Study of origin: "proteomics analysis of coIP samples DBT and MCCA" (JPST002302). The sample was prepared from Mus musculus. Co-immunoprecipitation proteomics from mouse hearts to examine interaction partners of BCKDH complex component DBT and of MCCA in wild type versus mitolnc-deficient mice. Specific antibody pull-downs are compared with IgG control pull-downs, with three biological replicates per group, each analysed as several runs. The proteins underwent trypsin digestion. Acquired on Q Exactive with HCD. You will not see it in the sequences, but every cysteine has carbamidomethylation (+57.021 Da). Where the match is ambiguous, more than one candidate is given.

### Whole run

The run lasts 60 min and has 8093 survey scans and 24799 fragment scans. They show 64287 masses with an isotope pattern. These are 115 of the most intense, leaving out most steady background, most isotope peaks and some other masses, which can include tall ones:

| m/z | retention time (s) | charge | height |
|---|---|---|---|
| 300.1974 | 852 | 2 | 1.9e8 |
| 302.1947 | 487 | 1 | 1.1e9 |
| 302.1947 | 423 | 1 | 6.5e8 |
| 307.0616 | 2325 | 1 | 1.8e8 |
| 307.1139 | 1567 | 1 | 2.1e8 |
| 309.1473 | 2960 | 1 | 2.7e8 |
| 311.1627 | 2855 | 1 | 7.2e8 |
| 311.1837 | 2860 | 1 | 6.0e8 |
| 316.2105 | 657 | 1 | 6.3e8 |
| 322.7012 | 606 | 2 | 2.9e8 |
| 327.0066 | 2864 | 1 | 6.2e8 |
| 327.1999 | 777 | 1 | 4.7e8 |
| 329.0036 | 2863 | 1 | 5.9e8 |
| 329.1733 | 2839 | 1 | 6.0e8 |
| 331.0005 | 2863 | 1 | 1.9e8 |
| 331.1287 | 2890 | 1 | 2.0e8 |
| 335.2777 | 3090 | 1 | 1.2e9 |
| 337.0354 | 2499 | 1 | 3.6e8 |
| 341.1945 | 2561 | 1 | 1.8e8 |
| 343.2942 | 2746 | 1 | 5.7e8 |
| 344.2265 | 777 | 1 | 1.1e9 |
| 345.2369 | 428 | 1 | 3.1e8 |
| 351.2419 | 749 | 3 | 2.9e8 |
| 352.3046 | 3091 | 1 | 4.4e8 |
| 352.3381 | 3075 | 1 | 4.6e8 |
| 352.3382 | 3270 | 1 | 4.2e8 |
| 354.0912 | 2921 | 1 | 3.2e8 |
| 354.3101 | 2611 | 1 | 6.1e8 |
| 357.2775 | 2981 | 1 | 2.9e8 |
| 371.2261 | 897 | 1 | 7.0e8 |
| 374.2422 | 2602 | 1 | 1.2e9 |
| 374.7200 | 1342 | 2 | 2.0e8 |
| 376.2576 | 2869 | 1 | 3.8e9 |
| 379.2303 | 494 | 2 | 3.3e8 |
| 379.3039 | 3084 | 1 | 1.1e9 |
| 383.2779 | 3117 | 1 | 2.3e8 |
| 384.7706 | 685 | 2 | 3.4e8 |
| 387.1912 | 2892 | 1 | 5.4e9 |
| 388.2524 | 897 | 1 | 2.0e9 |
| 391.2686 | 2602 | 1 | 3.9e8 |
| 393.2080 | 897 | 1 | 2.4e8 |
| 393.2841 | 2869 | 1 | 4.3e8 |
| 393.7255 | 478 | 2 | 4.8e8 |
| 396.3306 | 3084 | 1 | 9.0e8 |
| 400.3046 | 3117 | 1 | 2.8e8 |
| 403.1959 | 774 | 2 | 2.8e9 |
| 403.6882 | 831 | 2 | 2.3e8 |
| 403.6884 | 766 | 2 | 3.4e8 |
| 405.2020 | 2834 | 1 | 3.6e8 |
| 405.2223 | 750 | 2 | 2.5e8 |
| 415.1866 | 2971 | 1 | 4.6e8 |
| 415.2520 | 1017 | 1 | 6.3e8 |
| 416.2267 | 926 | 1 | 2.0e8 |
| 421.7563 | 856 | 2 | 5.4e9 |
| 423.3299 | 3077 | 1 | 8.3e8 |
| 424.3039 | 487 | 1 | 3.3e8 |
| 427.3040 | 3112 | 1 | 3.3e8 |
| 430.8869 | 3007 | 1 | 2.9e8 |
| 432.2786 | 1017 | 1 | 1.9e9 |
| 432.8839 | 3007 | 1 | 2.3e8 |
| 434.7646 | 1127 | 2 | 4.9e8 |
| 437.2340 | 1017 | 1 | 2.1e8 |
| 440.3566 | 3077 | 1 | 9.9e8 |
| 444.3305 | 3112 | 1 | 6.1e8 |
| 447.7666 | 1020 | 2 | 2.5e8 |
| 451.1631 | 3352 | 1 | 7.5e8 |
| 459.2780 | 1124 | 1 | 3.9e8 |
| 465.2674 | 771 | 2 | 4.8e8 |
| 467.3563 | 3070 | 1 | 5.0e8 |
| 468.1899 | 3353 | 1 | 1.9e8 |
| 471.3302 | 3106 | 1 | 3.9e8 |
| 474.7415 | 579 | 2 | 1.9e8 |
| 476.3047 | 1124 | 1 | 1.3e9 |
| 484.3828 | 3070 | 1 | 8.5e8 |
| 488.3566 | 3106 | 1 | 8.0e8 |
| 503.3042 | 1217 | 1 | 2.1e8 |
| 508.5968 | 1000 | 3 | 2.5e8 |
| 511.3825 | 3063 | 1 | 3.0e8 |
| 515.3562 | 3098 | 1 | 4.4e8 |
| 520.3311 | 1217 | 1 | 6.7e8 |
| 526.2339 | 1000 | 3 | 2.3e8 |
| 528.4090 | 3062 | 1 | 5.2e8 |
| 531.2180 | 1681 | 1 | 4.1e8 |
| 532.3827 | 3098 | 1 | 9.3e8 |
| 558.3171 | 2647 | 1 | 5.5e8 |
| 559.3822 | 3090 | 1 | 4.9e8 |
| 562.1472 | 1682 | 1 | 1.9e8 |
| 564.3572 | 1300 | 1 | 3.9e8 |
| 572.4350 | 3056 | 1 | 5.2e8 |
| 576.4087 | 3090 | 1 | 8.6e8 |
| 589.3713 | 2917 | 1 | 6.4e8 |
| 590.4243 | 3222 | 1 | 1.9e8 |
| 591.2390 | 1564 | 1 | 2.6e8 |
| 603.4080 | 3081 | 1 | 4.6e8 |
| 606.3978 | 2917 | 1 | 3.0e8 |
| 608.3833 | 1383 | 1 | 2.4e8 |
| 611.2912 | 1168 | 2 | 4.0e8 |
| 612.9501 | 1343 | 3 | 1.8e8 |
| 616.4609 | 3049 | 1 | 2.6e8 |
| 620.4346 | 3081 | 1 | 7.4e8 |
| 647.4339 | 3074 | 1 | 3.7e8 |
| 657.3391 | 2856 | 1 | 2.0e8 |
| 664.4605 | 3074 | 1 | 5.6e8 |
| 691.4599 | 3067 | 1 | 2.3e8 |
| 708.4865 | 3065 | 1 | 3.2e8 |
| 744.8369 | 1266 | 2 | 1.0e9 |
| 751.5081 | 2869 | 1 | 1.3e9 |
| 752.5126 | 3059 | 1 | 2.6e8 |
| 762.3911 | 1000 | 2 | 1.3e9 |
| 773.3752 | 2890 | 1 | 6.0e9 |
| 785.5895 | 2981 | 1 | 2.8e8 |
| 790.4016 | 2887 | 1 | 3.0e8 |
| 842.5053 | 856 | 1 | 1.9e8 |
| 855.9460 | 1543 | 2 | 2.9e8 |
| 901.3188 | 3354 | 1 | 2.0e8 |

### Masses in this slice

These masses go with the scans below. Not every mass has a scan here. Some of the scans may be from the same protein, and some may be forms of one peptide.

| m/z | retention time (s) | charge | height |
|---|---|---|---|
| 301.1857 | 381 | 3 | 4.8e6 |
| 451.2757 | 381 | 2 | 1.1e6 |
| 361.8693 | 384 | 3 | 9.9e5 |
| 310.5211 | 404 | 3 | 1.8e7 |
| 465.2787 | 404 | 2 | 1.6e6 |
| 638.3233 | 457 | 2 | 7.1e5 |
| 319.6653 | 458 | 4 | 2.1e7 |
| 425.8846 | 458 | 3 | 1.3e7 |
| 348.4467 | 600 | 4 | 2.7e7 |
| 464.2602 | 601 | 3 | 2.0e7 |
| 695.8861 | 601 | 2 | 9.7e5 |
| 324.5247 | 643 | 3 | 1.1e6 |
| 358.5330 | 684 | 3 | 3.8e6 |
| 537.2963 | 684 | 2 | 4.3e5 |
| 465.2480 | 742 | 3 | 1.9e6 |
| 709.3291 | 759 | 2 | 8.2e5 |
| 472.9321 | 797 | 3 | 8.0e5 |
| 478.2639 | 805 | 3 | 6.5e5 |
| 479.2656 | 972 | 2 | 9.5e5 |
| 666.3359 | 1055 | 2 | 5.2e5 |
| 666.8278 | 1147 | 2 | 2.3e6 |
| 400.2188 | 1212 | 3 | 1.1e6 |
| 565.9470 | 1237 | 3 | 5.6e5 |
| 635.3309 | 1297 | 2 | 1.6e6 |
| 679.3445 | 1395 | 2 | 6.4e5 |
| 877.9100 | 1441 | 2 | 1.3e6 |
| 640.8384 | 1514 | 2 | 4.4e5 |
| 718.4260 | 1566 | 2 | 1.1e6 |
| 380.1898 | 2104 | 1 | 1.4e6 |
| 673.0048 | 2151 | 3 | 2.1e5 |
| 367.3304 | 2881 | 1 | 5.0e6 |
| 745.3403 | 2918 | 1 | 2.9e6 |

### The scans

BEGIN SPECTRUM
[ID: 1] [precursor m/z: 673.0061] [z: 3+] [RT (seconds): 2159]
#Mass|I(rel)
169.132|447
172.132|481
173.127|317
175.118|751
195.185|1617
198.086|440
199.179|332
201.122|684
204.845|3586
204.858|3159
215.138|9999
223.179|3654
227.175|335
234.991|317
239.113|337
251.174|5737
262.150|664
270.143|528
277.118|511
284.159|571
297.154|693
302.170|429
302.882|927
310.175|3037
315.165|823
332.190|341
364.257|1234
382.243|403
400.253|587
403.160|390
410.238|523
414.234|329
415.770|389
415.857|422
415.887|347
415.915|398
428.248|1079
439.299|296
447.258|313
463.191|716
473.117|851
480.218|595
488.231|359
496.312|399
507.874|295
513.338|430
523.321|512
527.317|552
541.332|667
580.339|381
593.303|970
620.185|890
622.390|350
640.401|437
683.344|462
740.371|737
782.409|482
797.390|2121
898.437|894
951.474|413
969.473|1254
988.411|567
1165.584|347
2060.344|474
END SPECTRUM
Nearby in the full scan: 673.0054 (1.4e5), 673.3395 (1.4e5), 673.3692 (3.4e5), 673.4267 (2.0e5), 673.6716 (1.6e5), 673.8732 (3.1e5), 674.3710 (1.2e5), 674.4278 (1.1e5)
Hits:
- LSTAQSTVLM[+15.9949]ATGFIW[+31.9898]SR (confidence 0.90)
Protein: Mitochondrial pyruvate carrier 2 (Mpc2, Q9D023)
Marked peaks:
mz,ion
173.13,a2
175.12,y1
201.12,b2
262.15,y2
284.16,b3-18
297.15,y4^2+
302.17,b3
463.19,y3-17
480.22,y3
593.30,y4
740.37,y5
797.39,y6
898.44,y7
969.47,y8

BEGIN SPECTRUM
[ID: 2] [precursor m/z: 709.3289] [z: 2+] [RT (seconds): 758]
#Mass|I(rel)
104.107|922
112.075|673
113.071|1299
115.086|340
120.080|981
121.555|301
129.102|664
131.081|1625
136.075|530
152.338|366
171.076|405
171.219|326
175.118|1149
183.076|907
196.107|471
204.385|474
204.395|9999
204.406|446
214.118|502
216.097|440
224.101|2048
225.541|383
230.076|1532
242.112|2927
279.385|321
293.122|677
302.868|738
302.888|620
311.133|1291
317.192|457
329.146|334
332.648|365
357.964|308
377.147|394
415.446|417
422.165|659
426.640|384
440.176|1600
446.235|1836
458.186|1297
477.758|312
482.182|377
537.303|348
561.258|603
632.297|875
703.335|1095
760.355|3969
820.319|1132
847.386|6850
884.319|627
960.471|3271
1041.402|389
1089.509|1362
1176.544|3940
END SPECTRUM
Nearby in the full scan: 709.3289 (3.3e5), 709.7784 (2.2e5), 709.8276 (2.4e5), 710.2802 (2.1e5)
Hits:
- [+42.0106]-AQSELSGAADEAAR (confidence 0.85)
Protein: ATP synthase F(1) complex subunit delta, mitochondrial (Atp5f1d, Q9D3D9)
Marked peaks:
mz,ion
175.12,y1
214.12,a2
216.10,int QS
224.10,b2-18
242.11,b2
311.13,b3-18
317.19,y3
329.15,b3
440.18,b4-18
446.24,y4
458.19,b4
561.26,y5
632.30,y6
703.34,y7
760.36,y8
847.39,y9
960.47,y10
1089.51,y11
1176.54,y12

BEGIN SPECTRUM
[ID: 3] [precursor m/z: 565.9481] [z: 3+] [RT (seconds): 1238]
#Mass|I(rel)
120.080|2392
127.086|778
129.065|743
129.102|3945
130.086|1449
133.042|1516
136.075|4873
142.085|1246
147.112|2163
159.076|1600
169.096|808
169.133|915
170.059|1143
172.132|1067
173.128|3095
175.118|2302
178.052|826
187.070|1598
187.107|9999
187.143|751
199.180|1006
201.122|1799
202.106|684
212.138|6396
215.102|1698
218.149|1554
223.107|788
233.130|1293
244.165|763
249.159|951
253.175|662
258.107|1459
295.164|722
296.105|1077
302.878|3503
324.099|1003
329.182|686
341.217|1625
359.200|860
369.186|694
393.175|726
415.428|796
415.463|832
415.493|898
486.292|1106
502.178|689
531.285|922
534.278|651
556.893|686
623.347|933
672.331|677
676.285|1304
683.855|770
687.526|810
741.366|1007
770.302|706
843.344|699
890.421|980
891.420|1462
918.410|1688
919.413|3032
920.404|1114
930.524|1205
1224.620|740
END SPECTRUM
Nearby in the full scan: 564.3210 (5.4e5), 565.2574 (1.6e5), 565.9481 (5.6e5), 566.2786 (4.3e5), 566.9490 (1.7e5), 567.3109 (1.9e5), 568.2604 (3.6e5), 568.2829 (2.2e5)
Hits:
- DVDAAYMNKVELEAK (confidence 0.85)
Protein: Keratin, type II cytoskeletal 5 (KRT5, P13647, Homo sapiens) (or a close relative), a common contaminant
Marked peaks:
mz,ion
129.10,y1-18
130.09,y1-17
136.08,Y immonium
147.11,y1
187.11,a2
201.12,y2-17
215.10,b2
218.15,y2
258.11,int DAA
295.16,y5^2+
329.18,y3-18
531.29,y9^2+
683.86,y12^2+
741.37,y13^2+
930.52,y8
1224.62,y10

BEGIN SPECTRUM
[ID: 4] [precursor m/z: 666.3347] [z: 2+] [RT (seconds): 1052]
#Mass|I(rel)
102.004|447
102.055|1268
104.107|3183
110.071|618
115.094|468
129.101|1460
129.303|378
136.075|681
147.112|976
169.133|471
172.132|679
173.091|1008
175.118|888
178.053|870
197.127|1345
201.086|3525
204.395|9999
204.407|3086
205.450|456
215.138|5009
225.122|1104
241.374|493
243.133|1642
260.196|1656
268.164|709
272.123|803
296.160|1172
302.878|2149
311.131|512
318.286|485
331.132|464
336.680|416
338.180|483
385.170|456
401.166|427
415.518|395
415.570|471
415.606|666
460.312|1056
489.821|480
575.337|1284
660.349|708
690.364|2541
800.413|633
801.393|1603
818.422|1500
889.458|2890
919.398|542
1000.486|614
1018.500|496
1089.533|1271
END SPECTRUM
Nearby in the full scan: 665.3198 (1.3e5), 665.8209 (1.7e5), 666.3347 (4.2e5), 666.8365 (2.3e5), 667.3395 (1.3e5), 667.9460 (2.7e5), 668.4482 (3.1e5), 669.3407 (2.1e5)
Hits:
- ELAEAQDDSILK (confidence 0.99)
Protein: ATP synthase F(0) complex subunit e, mitochondrial (Atp5me, Q06185)
Marked peaks:
mz,ion
102.06,a1
129.10,y1-18
147.11,y1
173.09,int AE-28
201.09,int AE
215.14,a2
225.12,b2-18
243.13,b2
260.20,y2
272.12,int AEA
296.16,b3-18
336.68,y6-18^2+
460.31,y4
575.34,y5
690.36,y6
800.41,y7-18
801.39,y7-17
818.42,y7
889.46,y8
1000.49,y9-18
1018.50,y9
1089.53,y10

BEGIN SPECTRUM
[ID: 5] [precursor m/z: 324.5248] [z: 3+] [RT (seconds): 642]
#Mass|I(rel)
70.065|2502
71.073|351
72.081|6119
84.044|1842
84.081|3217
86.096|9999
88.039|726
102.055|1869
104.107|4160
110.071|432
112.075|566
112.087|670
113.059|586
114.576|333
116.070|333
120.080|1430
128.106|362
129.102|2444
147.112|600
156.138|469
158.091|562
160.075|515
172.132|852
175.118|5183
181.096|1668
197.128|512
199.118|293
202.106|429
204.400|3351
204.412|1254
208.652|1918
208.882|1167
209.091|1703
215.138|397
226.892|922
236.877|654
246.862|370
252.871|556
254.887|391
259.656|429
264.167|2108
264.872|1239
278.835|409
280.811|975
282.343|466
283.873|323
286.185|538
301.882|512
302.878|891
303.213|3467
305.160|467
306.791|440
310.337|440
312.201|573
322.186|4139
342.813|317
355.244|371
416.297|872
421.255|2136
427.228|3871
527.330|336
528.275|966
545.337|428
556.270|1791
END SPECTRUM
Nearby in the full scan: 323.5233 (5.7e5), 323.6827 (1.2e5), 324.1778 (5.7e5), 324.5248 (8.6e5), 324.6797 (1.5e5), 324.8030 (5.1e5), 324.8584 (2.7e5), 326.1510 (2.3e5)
Hits:
- [+42.0106]-RLDELKR (confidence 0.85)
Protein: ATP synthase F(0) complex subunit e, mitochondrial (Atp5me, Q06185) (or a close relative)
Marked peaks:
mz,ion
84.04,E-18 immonium
84.08,K-17 immonium
86.10,L/I immonium
88.04,D immonium
102.06,E immonium
112.09,R-17 immonium
158.09,y1-17
175.12,y1
199.12,b1
208.65,y3^2+
264.17,y4-18^2+
286.19,y2-17
303.21,y2
312.20,b2
416.30,y3
427.23,b3
527.33,y4-18
528.28,a4
545.34,y4
556.27,b4

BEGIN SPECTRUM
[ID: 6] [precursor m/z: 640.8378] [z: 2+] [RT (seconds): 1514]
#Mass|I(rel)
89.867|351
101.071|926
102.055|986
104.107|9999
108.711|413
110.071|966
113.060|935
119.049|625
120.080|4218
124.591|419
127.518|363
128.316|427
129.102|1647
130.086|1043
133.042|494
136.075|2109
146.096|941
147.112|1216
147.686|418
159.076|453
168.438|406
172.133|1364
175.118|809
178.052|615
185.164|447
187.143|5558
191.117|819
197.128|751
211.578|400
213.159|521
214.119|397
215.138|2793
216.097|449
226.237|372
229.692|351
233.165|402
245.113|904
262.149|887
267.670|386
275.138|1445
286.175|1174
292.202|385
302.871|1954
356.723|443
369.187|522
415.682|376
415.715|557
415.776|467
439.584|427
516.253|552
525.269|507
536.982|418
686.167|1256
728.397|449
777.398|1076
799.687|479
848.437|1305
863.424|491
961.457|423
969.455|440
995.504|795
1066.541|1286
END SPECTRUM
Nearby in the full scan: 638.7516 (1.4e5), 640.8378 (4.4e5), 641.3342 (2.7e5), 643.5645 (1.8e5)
Hits:
- TLAFASVDLTN[+0.9840]K (confidence 0.85)
Protein: Acyl-coenzyme A thioesterase 13 (Acot13, Q9CQR4)
Marked peaks:
mz,ion
120.08,F immonium
129.10,y1-18
130.09,y1-17
147.11,y1
187.14,a2
197.13,b2-18
215.14,b2
245.11,y2-17
286.18,b3
415.72,y8-18^2+
525.27,y10-17^2+
777.40,y7
848.44,y8
995.50,y9
1066.54,y10

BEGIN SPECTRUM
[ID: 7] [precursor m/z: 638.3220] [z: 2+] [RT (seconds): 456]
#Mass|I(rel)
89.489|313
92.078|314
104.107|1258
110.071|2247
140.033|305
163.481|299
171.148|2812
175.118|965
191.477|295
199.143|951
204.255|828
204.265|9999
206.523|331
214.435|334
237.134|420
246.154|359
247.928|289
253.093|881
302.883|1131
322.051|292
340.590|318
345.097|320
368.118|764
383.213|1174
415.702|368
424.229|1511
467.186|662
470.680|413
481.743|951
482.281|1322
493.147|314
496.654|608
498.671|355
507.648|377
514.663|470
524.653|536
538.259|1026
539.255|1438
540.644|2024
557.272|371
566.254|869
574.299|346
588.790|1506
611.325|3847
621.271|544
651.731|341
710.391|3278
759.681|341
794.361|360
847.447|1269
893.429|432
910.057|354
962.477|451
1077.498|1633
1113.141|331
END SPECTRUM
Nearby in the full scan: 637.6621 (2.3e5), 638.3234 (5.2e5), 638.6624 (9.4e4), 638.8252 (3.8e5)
Hits:
- VVDDHVEVHAR (confidence 0.99)
Protein: Heat shock protein beta-6 (Hspb6, Q5EBG6)
Marked peaks:
mz,ion
110.07,H immonium
171.15,a2
175.12,y1
199.14,b2
237.13,int HV
246.15,y2
253.09,int DH
368.12,int DDH
383.21,y3
424.23,y7^2+
467.19,int VDDH
481.74,y8^2+
482.28,y4
538.26,a5
539.26,y9^2+
566.25,b5
588.79,y10^2+
611.33,y5
710.39,y6
794.36,b7
847.45,y7
893.43,b8
962.48,y8
1077.50,y9

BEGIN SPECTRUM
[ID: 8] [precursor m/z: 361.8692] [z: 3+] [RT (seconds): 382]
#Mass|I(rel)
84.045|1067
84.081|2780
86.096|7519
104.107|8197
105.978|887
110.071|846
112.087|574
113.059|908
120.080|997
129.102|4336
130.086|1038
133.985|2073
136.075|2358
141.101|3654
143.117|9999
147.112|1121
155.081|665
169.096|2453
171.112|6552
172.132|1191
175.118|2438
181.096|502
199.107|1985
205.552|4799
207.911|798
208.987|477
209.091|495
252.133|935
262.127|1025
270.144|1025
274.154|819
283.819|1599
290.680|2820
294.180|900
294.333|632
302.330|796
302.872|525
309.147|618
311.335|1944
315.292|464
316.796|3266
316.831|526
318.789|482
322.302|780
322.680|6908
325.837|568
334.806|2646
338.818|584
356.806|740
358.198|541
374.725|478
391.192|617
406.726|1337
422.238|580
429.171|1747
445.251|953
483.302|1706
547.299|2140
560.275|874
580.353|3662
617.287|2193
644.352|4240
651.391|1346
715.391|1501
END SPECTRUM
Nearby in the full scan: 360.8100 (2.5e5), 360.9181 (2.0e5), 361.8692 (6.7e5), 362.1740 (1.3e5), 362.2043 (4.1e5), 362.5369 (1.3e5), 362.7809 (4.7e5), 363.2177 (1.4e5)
Hits:
- AVTPAPPM[+15.9949]KR (confidence 0.99)
Protein: NADH dehydrogenase [ubiquinone] 1 alpha subcomplex subunit 7 (Ndufa7, Q9Z1P6)
Marked peaks:
mz,ion
84.08,K-17 immonium
112.09,R-17 immonium
143.12,a2
171.11,b2
175.12,y1
252.13,int TPA-18
270.14,int TPA
274.15,y4^2+
290.68,y5-64^2+
322.68,y5^2+
358.20,y6^2+
374.73,y7-64^2+
406.73,y7^2+
422.24,b5-18
483.30,y4-64
547.30,y4
580.35,y5-64
644.35,y5
651.39,y6-64
715.39,y6

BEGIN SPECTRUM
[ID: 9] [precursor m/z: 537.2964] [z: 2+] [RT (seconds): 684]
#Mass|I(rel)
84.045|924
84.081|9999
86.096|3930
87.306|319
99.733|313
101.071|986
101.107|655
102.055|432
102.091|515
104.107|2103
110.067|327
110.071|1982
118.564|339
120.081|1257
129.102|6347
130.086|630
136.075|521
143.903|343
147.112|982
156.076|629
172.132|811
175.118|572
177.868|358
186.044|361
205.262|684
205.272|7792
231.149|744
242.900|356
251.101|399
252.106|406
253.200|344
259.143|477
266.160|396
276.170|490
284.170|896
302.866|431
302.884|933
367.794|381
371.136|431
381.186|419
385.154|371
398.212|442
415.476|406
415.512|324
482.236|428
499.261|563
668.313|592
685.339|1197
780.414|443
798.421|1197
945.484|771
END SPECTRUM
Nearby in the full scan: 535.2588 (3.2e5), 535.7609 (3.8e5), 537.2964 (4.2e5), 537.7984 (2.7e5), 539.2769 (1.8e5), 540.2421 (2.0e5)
Hits:
- KFIWTNHK (confidence 0.99)
Protein: NADH dehydrogenase [ubiquinone] 1 alpha subcomplex subunit 12 (Ndufa12, Q7TMF3)
Marked peaks:
mz,ion
84.08,K-17 immonium
86.10,L/I immonium
101.11,a1
110.07,H immonium
120.08,F immonium
129.10,y1-18
130.09,y1-17
147.11,y1
259.14,b2-17
266.16,y2-18
276.17,b2
284.17,y2
381.19,y3-17
398.21,y3
482.24,y4-17
499.26,y4
668.31,y5-17
685.34,y5
780.41,y6-18
798.42,y6
945.48,y7

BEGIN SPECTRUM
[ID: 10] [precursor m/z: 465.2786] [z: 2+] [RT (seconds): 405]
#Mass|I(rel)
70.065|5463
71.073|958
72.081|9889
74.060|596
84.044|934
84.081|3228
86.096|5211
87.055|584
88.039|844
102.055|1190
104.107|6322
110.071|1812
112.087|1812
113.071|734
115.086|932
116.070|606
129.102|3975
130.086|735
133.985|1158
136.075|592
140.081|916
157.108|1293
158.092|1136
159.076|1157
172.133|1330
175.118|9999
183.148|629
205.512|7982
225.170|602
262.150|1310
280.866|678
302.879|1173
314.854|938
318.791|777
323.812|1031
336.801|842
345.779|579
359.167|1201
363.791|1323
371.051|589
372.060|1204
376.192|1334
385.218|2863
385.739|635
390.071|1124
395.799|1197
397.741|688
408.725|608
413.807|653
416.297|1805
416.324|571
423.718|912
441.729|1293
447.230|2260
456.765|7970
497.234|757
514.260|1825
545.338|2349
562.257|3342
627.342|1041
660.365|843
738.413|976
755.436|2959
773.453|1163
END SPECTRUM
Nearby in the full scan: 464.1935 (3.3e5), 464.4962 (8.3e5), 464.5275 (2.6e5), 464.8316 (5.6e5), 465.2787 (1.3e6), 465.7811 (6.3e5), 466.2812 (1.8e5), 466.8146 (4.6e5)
Against scan 5, the neutral mass is about 42.01 Da lighter. The peaks in common include scan 5's y1, y3 and y4. Shifted by that mass: that scan's b3 to 385.22, b4 to 514.26.
Hits:
- RLDELKR (confidence 0.99)
Protein: ATP synthase F(0) complex subunit e, mitochondrial (Atp5me, Q06185) (or a close relative)
Marked peaks:
mz,ion
84.04,E-18 immonium
84.08,K-17 immonium
86.10,L/I immonium
88.04,D immonium
102.06,E immonium
112.09,R-17 immonium
157.11,y1-18
158.09,y1-17
175.12,y1
385.22,b3
416.30,y3
456.77,precursor-17^2+
497.23,b4-17
514.26,b4
545.34,y4
627.34,b5
660.37,y5
738.41,b6-17
755.44,b6
773.45,y6

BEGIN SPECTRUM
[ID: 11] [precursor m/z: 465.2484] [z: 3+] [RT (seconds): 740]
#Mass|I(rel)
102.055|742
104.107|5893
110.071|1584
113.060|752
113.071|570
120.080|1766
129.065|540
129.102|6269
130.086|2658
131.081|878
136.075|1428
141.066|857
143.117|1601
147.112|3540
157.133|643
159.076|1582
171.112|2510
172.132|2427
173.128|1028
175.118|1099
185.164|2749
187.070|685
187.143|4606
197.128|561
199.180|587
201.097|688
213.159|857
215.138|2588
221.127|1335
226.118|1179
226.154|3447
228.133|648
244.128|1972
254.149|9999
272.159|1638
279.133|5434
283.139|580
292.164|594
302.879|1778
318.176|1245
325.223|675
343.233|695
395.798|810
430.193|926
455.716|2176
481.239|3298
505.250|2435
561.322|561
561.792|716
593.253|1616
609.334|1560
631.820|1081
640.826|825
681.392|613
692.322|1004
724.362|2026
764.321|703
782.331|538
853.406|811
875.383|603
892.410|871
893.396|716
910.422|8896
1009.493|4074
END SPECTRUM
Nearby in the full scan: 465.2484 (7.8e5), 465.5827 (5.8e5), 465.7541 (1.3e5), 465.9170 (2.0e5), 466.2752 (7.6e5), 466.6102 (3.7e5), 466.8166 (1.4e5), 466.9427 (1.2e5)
Hits:
- IGTLVGEDKYGNK (confidence 0.99)
Protein: NADH dehydrogenase [ubiquinone] 1 alpha subcomplex subunit 12 (Ndufa12, Q7TMF3)
Marked peaks:
mz,ion
102.06,E immonium
129.10,y1-18
130.09,y1-17
131.08,y2^2+
136.08,Y immonium
141.07,int GT-18
143.12,a2
147.11,y1
159.08,int GT
171.11,b2
185.16,int LV-28
187.07,int GE
187.14,int TL-28
197.13,int TL-18
213.16,int LV
215.14,int TL
244.13,y2-17
254.15,b3-18
272.16,b3
292.16,int KY
318.18,y3
430.19,int GEDK
455.72,y8^2+
481.24,y4
505.25,y9^2+
561.79,y10^2+
609.33,y5
631.82,y12-18^2+
640.83,y12^2+
724.36,y6
853.41,y7
892.41,y8-18
893.40,y8-17
910.42,y8
1009.49,y9

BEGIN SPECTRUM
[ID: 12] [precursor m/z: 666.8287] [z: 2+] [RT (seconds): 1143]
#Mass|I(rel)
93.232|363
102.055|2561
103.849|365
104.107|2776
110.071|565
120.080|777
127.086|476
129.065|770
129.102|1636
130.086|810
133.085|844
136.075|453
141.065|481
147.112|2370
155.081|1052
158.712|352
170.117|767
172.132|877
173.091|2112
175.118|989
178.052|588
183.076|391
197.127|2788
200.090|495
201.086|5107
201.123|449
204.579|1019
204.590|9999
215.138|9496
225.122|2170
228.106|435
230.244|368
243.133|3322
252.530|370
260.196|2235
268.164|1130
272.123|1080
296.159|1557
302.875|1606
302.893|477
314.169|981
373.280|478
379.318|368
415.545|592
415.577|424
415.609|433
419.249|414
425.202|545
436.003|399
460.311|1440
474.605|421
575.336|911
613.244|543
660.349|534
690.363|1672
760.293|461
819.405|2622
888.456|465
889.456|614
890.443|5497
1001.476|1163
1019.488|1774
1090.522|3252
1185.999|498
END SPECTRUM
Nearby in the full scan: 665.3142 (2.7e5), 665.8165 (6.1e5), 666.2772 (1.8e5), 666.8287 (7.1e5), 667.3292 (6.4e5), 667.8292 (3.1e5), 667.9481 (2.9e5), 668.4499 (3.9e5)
Relative to scan 4, this peptide measures about 0.99 Da heavier. Recurring here: scan 4's b2, y1, y2, y4, y5 and y6. Moved by the same mass: scan 4's y7 to 819.41, y8 to 890.44, y9 to 1019.49, y10 to 1090.52.
Hits:
- ELAEAQ[+0.9840]DDSILK (confidence 0.99)
Protein: ATP synthase F(0) complex subunit e, mitochondrial (Atp5me, Q06185)
Marked peaks:
mz,ion
102.06,a1
129.10,y1-18
130.09,y1-17
147.11,y1
173.09,int AE-28
183.08,int AE-18
201.09,int AE
201.12,int SI
215.14,a2
225.12,b2-18
243.13,b2
260.20,y2
272.12,int AEA
296.16,b3-18
314.17,b3
373.28,y3
425.20,b4-18
460.31,y4
575.34,y5
690.36,y6
819.41,y7
890.44,y8
1001.48,y9-18
1019.49,y9
1090.52,y10

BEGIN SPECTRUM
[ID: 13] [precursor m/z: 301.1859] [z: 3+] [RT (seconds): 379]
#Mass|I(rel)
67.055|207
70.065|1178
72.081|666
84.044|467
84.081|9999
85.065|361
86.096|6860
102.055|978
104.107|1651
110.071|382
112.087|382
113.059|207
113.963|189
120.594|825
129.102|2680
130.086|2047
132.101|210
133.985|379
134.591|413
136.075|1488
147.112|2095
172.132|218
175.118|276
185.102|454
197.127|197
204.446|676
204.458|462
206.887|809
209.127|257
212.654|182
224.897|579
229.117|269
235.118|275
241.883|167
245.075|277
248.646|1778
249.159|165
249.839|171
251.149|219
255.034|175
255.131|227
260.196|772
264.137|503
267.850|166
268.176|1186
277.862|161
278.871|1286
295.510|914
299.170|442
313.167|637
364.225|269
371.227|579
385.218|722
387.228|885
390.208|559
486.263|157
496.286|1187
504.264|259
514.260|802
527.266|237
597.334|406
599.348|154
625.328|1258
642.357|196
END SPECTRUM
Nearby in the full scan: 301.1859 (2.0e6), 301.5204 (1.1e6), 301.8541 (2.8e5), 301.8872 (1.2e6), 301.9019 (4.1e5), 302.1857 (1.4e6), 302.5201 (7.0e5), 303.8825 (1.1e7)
Hits:
- KRLDELK (confidence 0.98)
Protein: ATP synthase F(0) complex subunit e, mitochondrial (Atp5me, Q06185)
Marked peaks:
mz,ion
84.04,E-18 immonium
84.08,K-17 immonium
86.10,L/I immonium
102.06,E immonium
112.09,R-17 immonium
129.10,y1-18
130.09,y1-17
134.59,b2-17^2+
147.11,y1
248.65,b4-17^2+
260.20,y2
268.18,b2-17
295.51,precursor-17^3+
313.17,b5-17^2+
371.23,y3-18
385.22,int RLD
387.23,y6^2+
496.29,b4-17
504.26,y4
514.26,int RLDE
625.33,b5-17
642.36,b5

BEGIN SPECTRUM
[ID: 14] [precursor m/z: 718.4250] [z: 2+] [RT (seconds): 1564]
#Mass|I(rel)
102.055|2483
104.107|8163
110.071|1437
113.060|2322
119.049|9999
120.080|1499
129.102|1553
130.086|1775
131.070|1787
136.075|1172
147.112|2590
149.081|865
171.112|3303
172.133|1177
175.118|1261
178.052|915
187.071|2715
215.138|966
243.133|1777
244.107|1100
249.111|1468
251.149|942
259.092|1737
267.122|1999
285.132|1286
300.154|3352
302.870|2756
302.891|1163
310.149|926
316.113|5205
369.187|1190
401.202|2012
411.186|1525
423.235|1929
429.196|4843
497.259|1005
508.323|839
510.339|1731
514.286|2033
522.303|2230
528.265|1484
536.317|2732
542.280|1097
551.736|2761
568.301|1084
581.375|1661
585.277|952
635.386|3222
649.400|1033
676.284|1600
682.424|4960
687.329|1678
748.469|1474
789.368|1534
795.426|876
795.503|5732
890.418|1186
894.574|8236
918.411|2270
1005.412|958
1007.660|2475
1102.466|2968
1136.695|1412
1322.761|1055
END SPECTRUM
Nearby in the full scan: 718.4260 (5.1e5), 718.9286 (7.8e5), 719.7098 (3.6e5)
Hits:
- IGEEIVITAHILK (confidence 0.99)
Protein: Acyl-coenzyme A thioesterase 13 (Acot13, Q9CQR4)
Marked peaks:
mz,ion
102.06,E immonium
110.07,H immonium
129.10,y1-18
130.09,y1-17
147.11,y1
171.11,b2
300.15,b3
310.15,int TAH
316.11,int GEE
401.20,a4
411.19,b4-18
423.24,int ITAH
429.20,b4
510.34,y4
514.29,a5
542.28,b5
581.38,y5
682.42,y6
795.50,y7
894.57,y8
1007.66,y9
1136.70,y10
1322.76,y12

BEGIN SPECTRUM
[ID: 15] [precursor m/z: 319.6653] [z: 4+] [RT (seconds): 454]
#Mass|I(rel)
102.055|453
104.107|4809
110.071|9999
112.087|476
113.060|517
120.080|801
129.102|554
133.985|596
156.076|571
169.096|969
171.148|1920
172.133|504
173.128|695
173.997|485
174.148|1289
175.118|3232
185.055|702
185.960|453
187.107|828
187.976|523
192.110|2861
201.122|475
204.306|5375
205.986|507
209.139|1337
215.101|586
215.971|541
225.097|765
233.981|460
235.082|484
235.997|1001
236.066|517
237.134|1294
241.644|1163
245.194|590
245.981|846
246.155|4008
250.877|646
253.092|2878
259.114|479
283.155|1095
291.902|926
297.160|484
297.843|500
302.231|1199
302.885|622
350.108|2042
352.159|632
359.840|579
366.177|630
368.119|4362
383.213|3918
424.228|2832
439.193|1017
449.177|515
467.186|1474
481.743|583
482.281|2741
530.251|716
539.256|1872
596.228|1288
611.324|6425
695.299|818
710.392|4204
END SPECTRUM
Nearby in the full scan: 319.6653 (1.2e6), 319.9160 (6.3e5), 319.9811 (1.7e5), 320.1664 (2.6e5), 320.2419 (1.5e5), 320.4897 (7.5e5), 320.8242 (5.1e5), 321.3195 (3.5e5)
Same neutral mass as scan 7, at another charge and at about the same time. The peaks in common include that scan's y2, y3, y4, y5, y6, y7^2+, y8^2+ and y9^2+.
Hits:
- VVDDHVEVHAR (confidence 0.99)
Protein: Heat shock protein beta-6 (Hspb6, Q5EBG6)
Marked peaks:
mz,ion
102.06,E immonium
110.07,H immonium
112.09,R-17 immonium
171.15,a2
175.12,y1
187.11,int VD-28
192.11,y3^2+
209.14,int HV-28
215.10,int VD
225.10,int DH-28
237.13,int HV
241.64,y4^2+
246.16,y2
253.09,int DH
283.16,y7^3+
297.16,y5-18^2+
352.16,int DHV
359.84,y9^3+
366.18,int HVE
368.12,int DDH
383.21,y3
424.23,y7^2+
467.19,int VDDH
481.74,y8^2+
482.28,y4
530.25,y9-18^2+
539.26,y9^2+
611.32,y5
710.39,y6

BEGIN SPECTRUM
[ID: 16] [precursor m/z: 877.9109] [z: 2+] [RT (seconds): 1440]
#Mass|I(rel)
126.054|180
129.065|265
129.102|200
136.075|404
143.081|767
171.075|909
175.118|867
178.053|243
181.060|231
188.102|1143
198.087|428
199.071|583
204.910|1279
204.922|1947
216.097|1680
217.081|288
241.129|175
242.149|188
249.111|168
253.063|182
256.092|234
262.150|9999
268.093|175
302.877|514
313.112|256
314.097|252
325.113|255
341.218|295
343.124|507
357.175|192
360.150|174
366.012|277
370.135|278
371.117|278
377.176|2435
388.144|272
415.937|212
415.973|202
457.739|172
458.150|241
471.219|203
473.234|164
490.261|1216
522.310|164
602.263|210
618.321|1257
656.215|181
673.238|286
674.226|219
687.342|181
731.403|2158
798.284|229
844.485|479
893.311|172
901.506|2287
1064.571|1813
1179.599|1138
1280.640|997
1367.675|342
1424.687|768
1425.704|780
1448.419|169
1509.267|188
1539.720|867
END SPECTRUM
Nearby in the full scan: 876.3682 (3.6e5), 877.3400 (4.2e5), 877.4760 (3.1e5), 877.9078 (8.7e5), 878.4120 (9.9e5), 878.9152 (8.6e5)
Hits:
- NTDGSTDYGILQIN[+0.9840]SR (confidence 0.99)
Protein: Lysozyme C (LYZ, P00698, Gallus gallus), a common contaminant
Marked peaks:
mz,ion
136.08,Y immonium
175.12,y1
188.10,a2
198.09,b2-18
199.07,b2-17
216.10,b2
217.08,int TD
242.15,int LQ
262.15,y2
313.11,b3-18
314.10,b3-17
357.18,int QIN[+0.9840]
360.15,y3-17
370.14,b4-18
371.12,b4-17
377.18,y3
388.14,b4
458.15,b5-17
473.23,y4-17
490.26,y4
618.32,y5
673.24,b7-18
674.23,b7-17
731.40,y6
844.49,y7
901.51,y8
1064.57,y9
1179.60,y10
1280.64,y11
1367.68,y12
1424.69,y13
1539.72,y14

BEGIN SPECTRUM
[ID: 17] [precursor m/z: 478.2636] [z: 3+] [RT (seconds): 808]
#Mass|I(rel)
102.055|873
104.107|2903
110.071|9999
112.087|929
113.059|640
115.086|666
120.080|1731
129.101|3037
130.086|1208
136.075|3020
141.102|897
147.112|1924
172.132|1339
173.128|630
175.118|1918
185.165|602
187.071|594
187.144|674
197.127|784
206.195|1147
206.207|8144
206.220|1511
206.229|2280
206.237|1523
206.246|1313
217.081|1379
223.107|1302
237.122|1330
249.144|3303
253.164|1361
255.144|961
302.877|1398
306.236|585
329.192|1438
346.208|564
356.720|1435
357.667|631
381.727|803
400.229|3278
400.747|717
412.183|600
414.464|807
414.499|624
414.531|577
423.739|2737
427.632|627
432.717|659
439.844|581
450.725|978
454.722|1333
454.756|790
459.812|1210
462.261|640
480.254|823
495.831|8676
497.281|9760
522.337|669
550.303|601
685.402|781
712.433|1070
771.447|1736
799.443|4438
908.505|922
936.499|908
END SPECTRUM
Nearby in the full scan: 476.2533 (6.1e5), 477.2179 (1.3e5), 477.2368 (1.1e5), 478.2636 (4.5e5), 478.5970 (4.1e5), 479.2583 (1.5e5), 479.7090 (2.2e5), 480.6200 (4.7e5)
Hits:
- [+42.0106]-LRPLYNHPAGPR (confidence 0.25)
Protein: Mitochondrial pyruvate carrier 2 (Mpc2, Q9D023), if the peptide is right
Marked peaks:
mz,ion
110.07,H immonium
112.09,R-17 immonium
136.08,Y immonium
175.12,y1
249.14,y5^2+
255.14,y2-17
329.19,y3
400.23,y4
480.25,y5-17
497.28,y5
522.34,b4
685.40,b5
771.45,a6
799.44,b6
908.51,a7
936.50,b7

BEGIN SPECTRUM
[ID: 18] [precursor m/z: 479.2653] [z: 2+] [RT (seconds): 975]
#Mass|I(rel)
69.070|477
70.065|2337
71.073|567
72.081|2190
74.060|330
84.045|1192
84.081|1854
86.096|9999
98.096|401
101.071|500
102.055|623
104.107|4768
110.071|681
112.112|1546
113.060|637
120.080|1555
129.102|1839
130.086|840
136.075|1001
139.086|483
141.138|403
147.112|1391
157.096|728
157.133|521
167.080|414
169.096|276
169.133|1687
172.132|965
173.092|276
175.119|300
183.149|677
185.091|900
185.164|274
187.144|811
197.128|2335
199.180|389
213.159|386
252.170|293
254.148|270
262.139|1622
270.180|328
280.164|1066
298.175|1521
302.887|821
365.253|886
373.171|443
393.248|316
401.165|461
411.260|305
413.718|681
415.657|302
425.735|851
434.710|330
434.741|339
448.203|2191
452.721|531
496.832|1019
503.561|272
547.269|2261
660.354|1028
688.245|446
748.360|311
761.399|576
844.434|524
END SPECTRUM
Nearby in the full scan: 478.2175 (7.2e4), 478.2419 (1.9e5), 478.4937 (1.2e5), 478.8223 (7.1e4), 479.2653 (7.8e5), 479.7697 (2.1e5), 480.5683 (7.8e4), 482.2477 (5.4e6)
Hits:
- [+26.0157]-IGTLVGEDK (confidence 0.70)
Protein: NADH dehydrogenase [ubiquinone] 1 alpha subcomplex subunit 12 (Ndufa12, Q7TMF3), if the peptide is right
Marked peaks:
mz,ion
72.08,V immonium
74.06,T immonium
84.05,E-18 immonium
84.08,K-17 immonium
86.10,L/I immonium
102.06,E immonium
112.11,a1
129.10,y1-18
130.09,y1-17
147.11,y1
157.10,int VG
169.13,a2
185.16,int LV-28
197.13,b2
213.16,int LV
262.14,y2
270.18,a3
280.16,b3-18
298.18,b3
373.17,y3-18
393.25,b4-18
401.17,int VGED
411.26,b4
448.20,y4
547.27,y5
660.35,y6
761.40,y7

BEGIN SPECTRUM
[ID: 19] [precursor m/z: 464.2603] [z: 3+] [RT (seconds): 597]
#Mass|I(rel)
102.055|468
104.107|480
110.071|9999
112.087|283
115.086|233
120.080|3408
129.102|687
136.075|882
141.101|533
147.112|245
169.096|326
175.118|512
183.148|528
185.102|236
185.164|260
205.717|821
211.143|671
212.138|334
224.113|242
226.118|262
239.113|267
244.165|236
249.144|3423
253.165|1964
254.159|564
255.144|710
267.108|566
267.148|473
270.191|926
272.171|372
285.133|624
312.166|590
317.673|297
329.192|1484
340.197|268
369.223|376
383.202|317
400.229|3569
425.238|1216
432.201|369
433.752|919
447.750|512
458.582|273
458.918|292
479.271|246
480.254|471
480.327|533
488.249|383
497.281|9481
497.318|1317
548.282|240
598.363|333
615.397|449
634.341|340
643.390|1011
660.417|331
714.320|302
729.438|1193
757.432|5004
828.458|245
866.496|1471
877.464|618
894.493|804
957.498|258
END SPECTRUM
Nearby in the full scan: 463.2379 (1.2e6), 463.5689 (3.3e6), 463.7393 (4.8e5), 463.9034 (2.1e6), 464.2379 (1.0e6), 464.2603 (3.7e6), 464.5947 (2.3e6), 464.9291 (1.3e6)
Hits:
- LRPLYNHPAGPR (confidence 0.99)
Protein: Mitochondrial pyruvate carrier 2 (Mpc2, Q9D023)
Marked peaks:
mz,ion
110.07,H immonium
112.09,R-17 immonium
136.08,Y immonium
141.10,int PA-28
169.10,int PA
175.12,y1
183.15,int PL-28
211.14,int PL
226.12,int PAG
249.14,y5^2+
253.17,b2-17
254.16,y2-18
255.14,y2-17
270.19,b2
272.17,y2
312.17,y3-17
317.67,y6^2+
329.19,y3
383.20,y4-17
400.23,y4
447.75,b7^2+
458.58,precursor-17^3+
458.92,precursor-17^3+ iso1
480.25,y5-17
480.33,b4
488.25,int PLYN
497.28,y5
615.40,a5
634.34,y6
643.39,b5
729.44,a6
757.43,b6
866.50,a7
877.46,b7-17
894.49,b7
Looks chimeric with: FFHETETPRPK, charge 3, m/z 463.57; its peaks: y1 147.11, y2 244.17, b3 432.20, y4 497.32, y5 598.36, y7 828.46, y8 957.50

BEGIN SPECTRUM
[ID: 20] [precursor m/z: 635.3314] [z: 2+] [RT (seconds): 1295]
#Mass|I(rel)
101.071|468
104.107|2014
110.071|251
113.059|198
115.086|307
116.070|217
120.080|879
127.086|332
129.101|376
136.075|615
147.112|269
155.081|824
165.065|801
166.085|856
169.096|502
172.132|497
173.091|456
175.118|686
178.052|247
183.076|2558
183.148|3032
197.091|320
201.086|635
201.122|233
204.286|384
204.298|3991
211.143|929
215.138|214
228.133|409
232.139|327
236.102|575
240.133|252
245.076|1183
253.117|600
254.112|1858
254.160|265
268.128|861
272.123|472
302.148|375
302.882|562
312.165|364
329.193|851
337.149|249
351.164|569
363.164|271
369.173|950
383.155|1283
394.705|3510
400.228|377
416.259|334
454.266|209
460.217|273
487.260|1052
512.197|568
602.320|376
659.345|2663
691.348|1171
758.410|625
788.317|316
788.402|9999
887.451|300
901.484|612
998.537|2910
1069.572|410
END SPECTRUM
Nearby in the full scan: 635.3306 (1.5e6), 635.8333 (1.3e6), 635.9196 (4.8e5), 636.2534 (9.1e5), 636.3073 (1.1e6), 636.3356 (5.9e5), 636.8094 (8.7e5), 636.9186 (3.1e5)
Hits:
- [+42.0106]-ASAPLPGFSAPGR (confidence 0.85)
Protein: Heat shock protein beta-6 (Hspb6, Q5EBG6)
Marked peaks:
mz,ion
120.08,F immonium
127.09,int PG-28
155.08,int PG
169.10,int AP
173.09,a2
175.12,y1
183.08,b2-18
183.15,int PL-28
201.09,b2
211.14,int PL
232.14,y2
254.11,b3-18
272.12,b3
302.15,int PGF
312.17,y3-17
329.19,y3
351.16,b4-18
363.16,int GFSA
369.17,b4
394.71,y8^2+
400.23,y4
460.22,int PGFSA
487.26,y5
691.35,y7
788.40,y8
901.48,y9
998.54,y10
1069.57,y11

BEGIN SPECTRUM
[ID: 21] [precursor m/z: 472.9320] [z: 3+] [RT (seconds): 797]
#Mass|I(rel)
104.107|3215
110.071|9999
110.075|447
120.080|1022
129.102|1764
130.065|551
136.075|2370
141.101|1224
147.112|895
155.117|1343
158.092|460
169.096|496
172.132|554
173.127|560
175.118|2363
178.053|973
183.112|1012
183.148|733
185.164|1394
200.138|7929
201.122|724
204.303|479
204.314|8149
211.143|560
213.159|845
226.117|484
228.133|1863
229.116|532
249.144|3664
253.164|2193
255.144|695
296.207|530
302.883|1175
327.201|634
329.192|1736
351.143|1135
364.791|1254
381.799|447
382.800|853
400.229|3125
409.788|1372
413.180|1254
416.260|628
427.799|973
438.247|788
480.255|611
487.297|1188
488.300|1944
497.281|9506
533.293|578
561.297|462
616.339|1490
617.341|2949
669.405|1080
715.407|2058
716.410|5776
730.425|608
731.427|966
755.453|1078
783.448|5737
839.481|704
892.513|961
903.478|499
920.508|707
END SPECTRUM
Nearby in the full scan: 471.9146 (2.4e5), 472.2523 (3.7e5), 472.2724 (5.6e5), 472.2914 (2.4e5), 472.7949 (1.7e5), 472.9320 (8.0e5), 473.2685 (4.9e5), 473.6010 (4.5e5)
Relative to scan 19, this peptide measures about 26.02 Da heavier. The peaks in common include scan 19's y1, y3, y4, y5 and y5^2+. Moved by the same mass: scan 19's b2 to 296.21, b5 to 669.41, b6 to 783.45, b7 to 920.51.
Hits:
- [+26.0157]-LRPLYNHPAGPR (confidence 0.75)
Protein: Mitochondrial pyruvate carrier 2 (Mpc2, Q9D023), if the peptide is right
Marked peaks:
mz,ion
110.07,H immonium
136.08,Y immonium
158.09,y1-17
175.12,y1
226.12,int PAG
249.14,y5^2+
255.14,y2-17
296.21,b2
329.19,y3
400.23,y4
480.26,y5-17
497.28,y5
561.30,y10^2+
669.41,b5
755.45,a6
783.45,b6
892.51,a7
903.48,b7-17
920.51,b7

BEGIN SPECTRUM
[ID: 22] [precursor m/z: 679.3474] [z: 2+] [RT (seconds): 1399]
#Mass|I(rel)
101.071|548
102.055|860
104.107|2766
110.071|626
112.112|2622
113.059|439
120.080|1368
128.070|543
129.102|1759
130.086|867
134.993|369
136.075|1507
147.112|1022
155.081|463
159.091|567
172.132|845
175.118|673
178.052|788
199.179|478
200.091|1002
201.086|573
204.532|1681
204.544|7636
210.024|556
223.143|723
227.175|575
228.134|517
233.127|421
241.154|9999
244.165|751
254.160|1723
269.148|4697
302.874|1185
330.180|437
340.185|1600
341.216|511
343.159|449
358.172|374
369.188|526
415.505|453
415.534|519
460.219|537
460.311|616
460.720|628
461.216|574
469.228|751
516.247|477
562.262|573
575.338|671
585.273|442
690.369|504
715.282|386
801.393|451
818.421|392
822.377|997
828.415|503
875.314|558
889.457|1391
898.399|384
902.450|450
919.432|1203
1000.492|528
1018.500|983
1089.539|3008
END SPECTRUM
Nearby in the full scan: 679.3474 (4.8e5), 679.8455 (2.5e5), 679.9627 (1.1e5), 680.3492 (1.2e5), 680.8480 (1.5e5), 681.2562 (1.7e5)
Relative to scan 4, the neutral mass is about 26.03 Da heavier. Shared peaks include that scan's y1, y4, y5, y6, y7, y8, y9 and y10.
Hits:
- [+26.0157]-ELAEAQDDSILK (confidence 0.90)
Protein: ATP synthase F(0) complex subunit e, mitochondrial (Atp5me, Q06185)
Marked peaks:
mz,ion
101.07,Q immonium
102.06,E immonium
128.07,a1
129.10,y1-18
130.09,y1-17
147.11,y1
241.15,a2
269.15,b2
340.19,b3
460.31,y4
469.23,b4
575.34,y5
690.37,y6
801.39,y7-17
818.42,y7
889.46,y8
1000.49,y9-18
1018.50,y9
1089.54,y10

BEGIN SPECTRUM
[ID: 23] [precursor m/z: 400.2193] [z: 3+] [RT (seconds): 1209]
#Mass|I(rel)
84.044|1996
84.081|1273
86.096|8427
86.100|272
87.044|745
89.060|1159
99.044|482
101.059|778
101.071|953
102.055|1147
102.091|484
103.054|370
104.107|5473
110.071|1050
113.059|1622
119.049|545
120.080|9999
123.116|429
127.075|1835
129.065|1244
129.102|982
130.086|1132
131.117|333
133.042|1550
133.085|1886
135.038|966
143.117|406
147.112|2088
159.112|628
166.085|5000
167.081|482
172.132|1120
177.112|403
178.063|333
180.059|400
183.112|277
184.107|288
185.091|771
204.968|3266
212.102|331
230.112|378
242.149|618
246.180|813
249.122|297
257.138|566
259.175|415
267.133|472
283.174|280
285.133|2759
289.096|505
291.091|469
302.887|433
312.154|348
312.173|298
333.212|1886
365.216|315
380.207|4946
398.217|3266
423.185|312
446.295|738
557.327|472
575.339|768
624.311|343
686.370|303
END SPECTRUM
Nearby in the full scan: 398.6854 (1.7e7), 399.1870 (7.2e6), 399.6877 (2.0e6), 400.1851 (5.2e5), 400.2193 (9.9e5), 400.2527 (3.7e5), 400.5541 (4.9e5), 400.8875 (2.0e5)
Hits:
- HFLPEEISVK (confidence 0.99)
Protein: Heat shock protein beta-6 (Hspb6, Q5EBG6)
Marked peaks:
mz,ion
84.04,E-18 immonium
84.08,K-17 immonium
86.10,L/I immonium
102.06,E immonium
110.07,H immonium
120.08,F immonium
129.10,y1-18
130.09,y1-17
147.11,y1
246.18,y2
257.14,a2
285.13,b2
333.21,y3
380.21,b3-18
398.22,b3
446.30,y4
557.33,y5-18
575.34,y5
624.31,b5
686.37,y6-18

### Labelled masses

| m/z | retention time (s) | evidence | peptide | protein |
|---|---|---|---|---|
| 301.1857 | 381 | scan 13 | KRLDELK | Atp5me |
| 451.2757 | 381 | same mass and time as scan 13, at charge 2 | KRLDELK | Atp5me |
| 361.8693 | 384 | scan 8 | AVTPAPPM[+15.9949]KR | Ndufa7 |
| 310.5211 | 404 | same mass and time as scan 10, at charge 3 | RLDELKR | Atp5me (or a close relative) |
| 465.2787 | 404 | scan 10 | RLDELKR | Atp5me (or a close relative) |
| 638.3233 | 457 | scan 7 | VVDDHVEVHAR | Hspb6 |
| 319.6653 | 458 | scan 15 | VVDDHVEVHAR | Hspb6 |
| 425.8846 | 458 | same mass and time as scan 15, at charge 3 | VVDDHVEVHAR | Hspb6 |
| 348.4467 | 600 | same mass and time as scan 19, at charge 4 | LRPLYNHPAGPR | Mpc2 |
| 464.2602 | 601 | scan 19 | LRPLYNHPAGPR | Mpc2 |
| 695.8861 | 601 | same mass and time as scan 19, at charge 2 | LRPLYNHPAGPR | Mpc2 |
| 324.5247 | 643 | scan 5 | [+42.0106]-RLDELKR | Atp5me (or a close relative) |
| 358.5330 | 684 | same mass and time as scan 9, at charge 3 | KFIWTNHK | Ndufa12 |
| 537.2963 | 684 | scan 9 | KFIWTNHK | Ndufa12 |
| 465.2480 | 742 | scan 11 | IGTLVGEDKYGNK | Ndufa12 |
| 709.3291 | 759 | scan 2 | [+42.0106]-AQSELSGAADEAAR | Atp5f1d |
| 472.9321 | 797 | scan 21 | [+26.0157]-LRPLYNHPAGPR (uncertain) | Mpc2, if the peptide is right |
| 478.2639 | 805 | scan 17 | [+42.0106]-LRPLYNHPAGPR (only a guess) | Mpc2, if the peptide is right |
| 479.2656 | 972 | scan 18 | [+26.0157]-IGTLVGEDK (uncertain) | Ndufa12, if the peptide is right |
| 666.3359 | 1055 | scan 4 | ELAEAQDDSILK | Atp5me |
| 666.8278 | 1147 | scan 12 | ELAEAQ[+0.9840]DDSILK | Atp5me |
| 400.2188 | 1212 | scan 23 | HFLPEEISVK | Hspb6 |
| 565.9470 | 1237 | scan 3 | DVDAAYMNKVELEAK | KRT5 of Homo sapiens (or a close relative), a contaminant |
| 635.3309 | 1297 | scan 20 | [+42.0106]-ASAPLPGFSAPGR | Hspb6 |
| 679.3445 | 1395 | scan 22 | [+26.0157]-ELAEAQDDSILK | Atp5me |
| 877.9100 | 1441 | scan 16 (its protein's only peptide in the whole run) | NTDGSTDYGILQIN[+0.9840]SR | LYZ of Gallus gallus, a contaminant (rests on one peptide) |
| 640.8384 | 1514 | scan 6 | TLAFASVDLTN[+0.9840]K | Acot13 |
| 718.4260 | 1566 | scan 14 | IGEEIVITAHILK | Acot13 |
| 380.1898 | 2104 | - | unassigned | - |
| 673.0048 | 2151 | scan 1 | LSTAQSTVLM[+15.9949]ATGFIW[+31.9898]SR | Mpc2 |
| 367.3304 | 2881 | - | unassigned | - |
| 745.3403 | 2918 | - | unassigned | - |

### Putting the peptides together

- Scans 1 and 19: 2 peptides of Mitochondrial pyruvate carrier 2 (Mpc2, Q9D023). These scans cover residues 28-39 and 67-84 of its 127 residues. Scans 17 and 21 may belong here too.
- Scans 4, 5, 10, 12, 13 and 22: 3 peptides of ATP synthase F(0) complex subunit e, mitochondrial (Atp5me, Q06185). These scans cover residues 49-56 and 60-71 of its 71 residues. 1 of the peptides could also come from a close relative.
- Scans 6 and 14: 2 peptides of Acyl-coenzyme A thioesterase 13 (Acot13, Q9CQR4). These scans cover residues 96-108 and 112-123 of its 140 residues.
- Scans 7, 15, 20 and 23: 3 peptides of Heat shock protein beta-6 (Hspb6, Q5EBG6). These scans cover residues 15-27 and 82-102 of its 162 residues.
- Scans 9 and 11: 2 peptides of NADH dehydrogenase [ubiquinone] 1 alpha subcomplex subunit 12 (Ndufa12, Q7TMF3). These scans cover residues 35-47 and 107-114 of its 145 residues. Scan 18 may belong here too.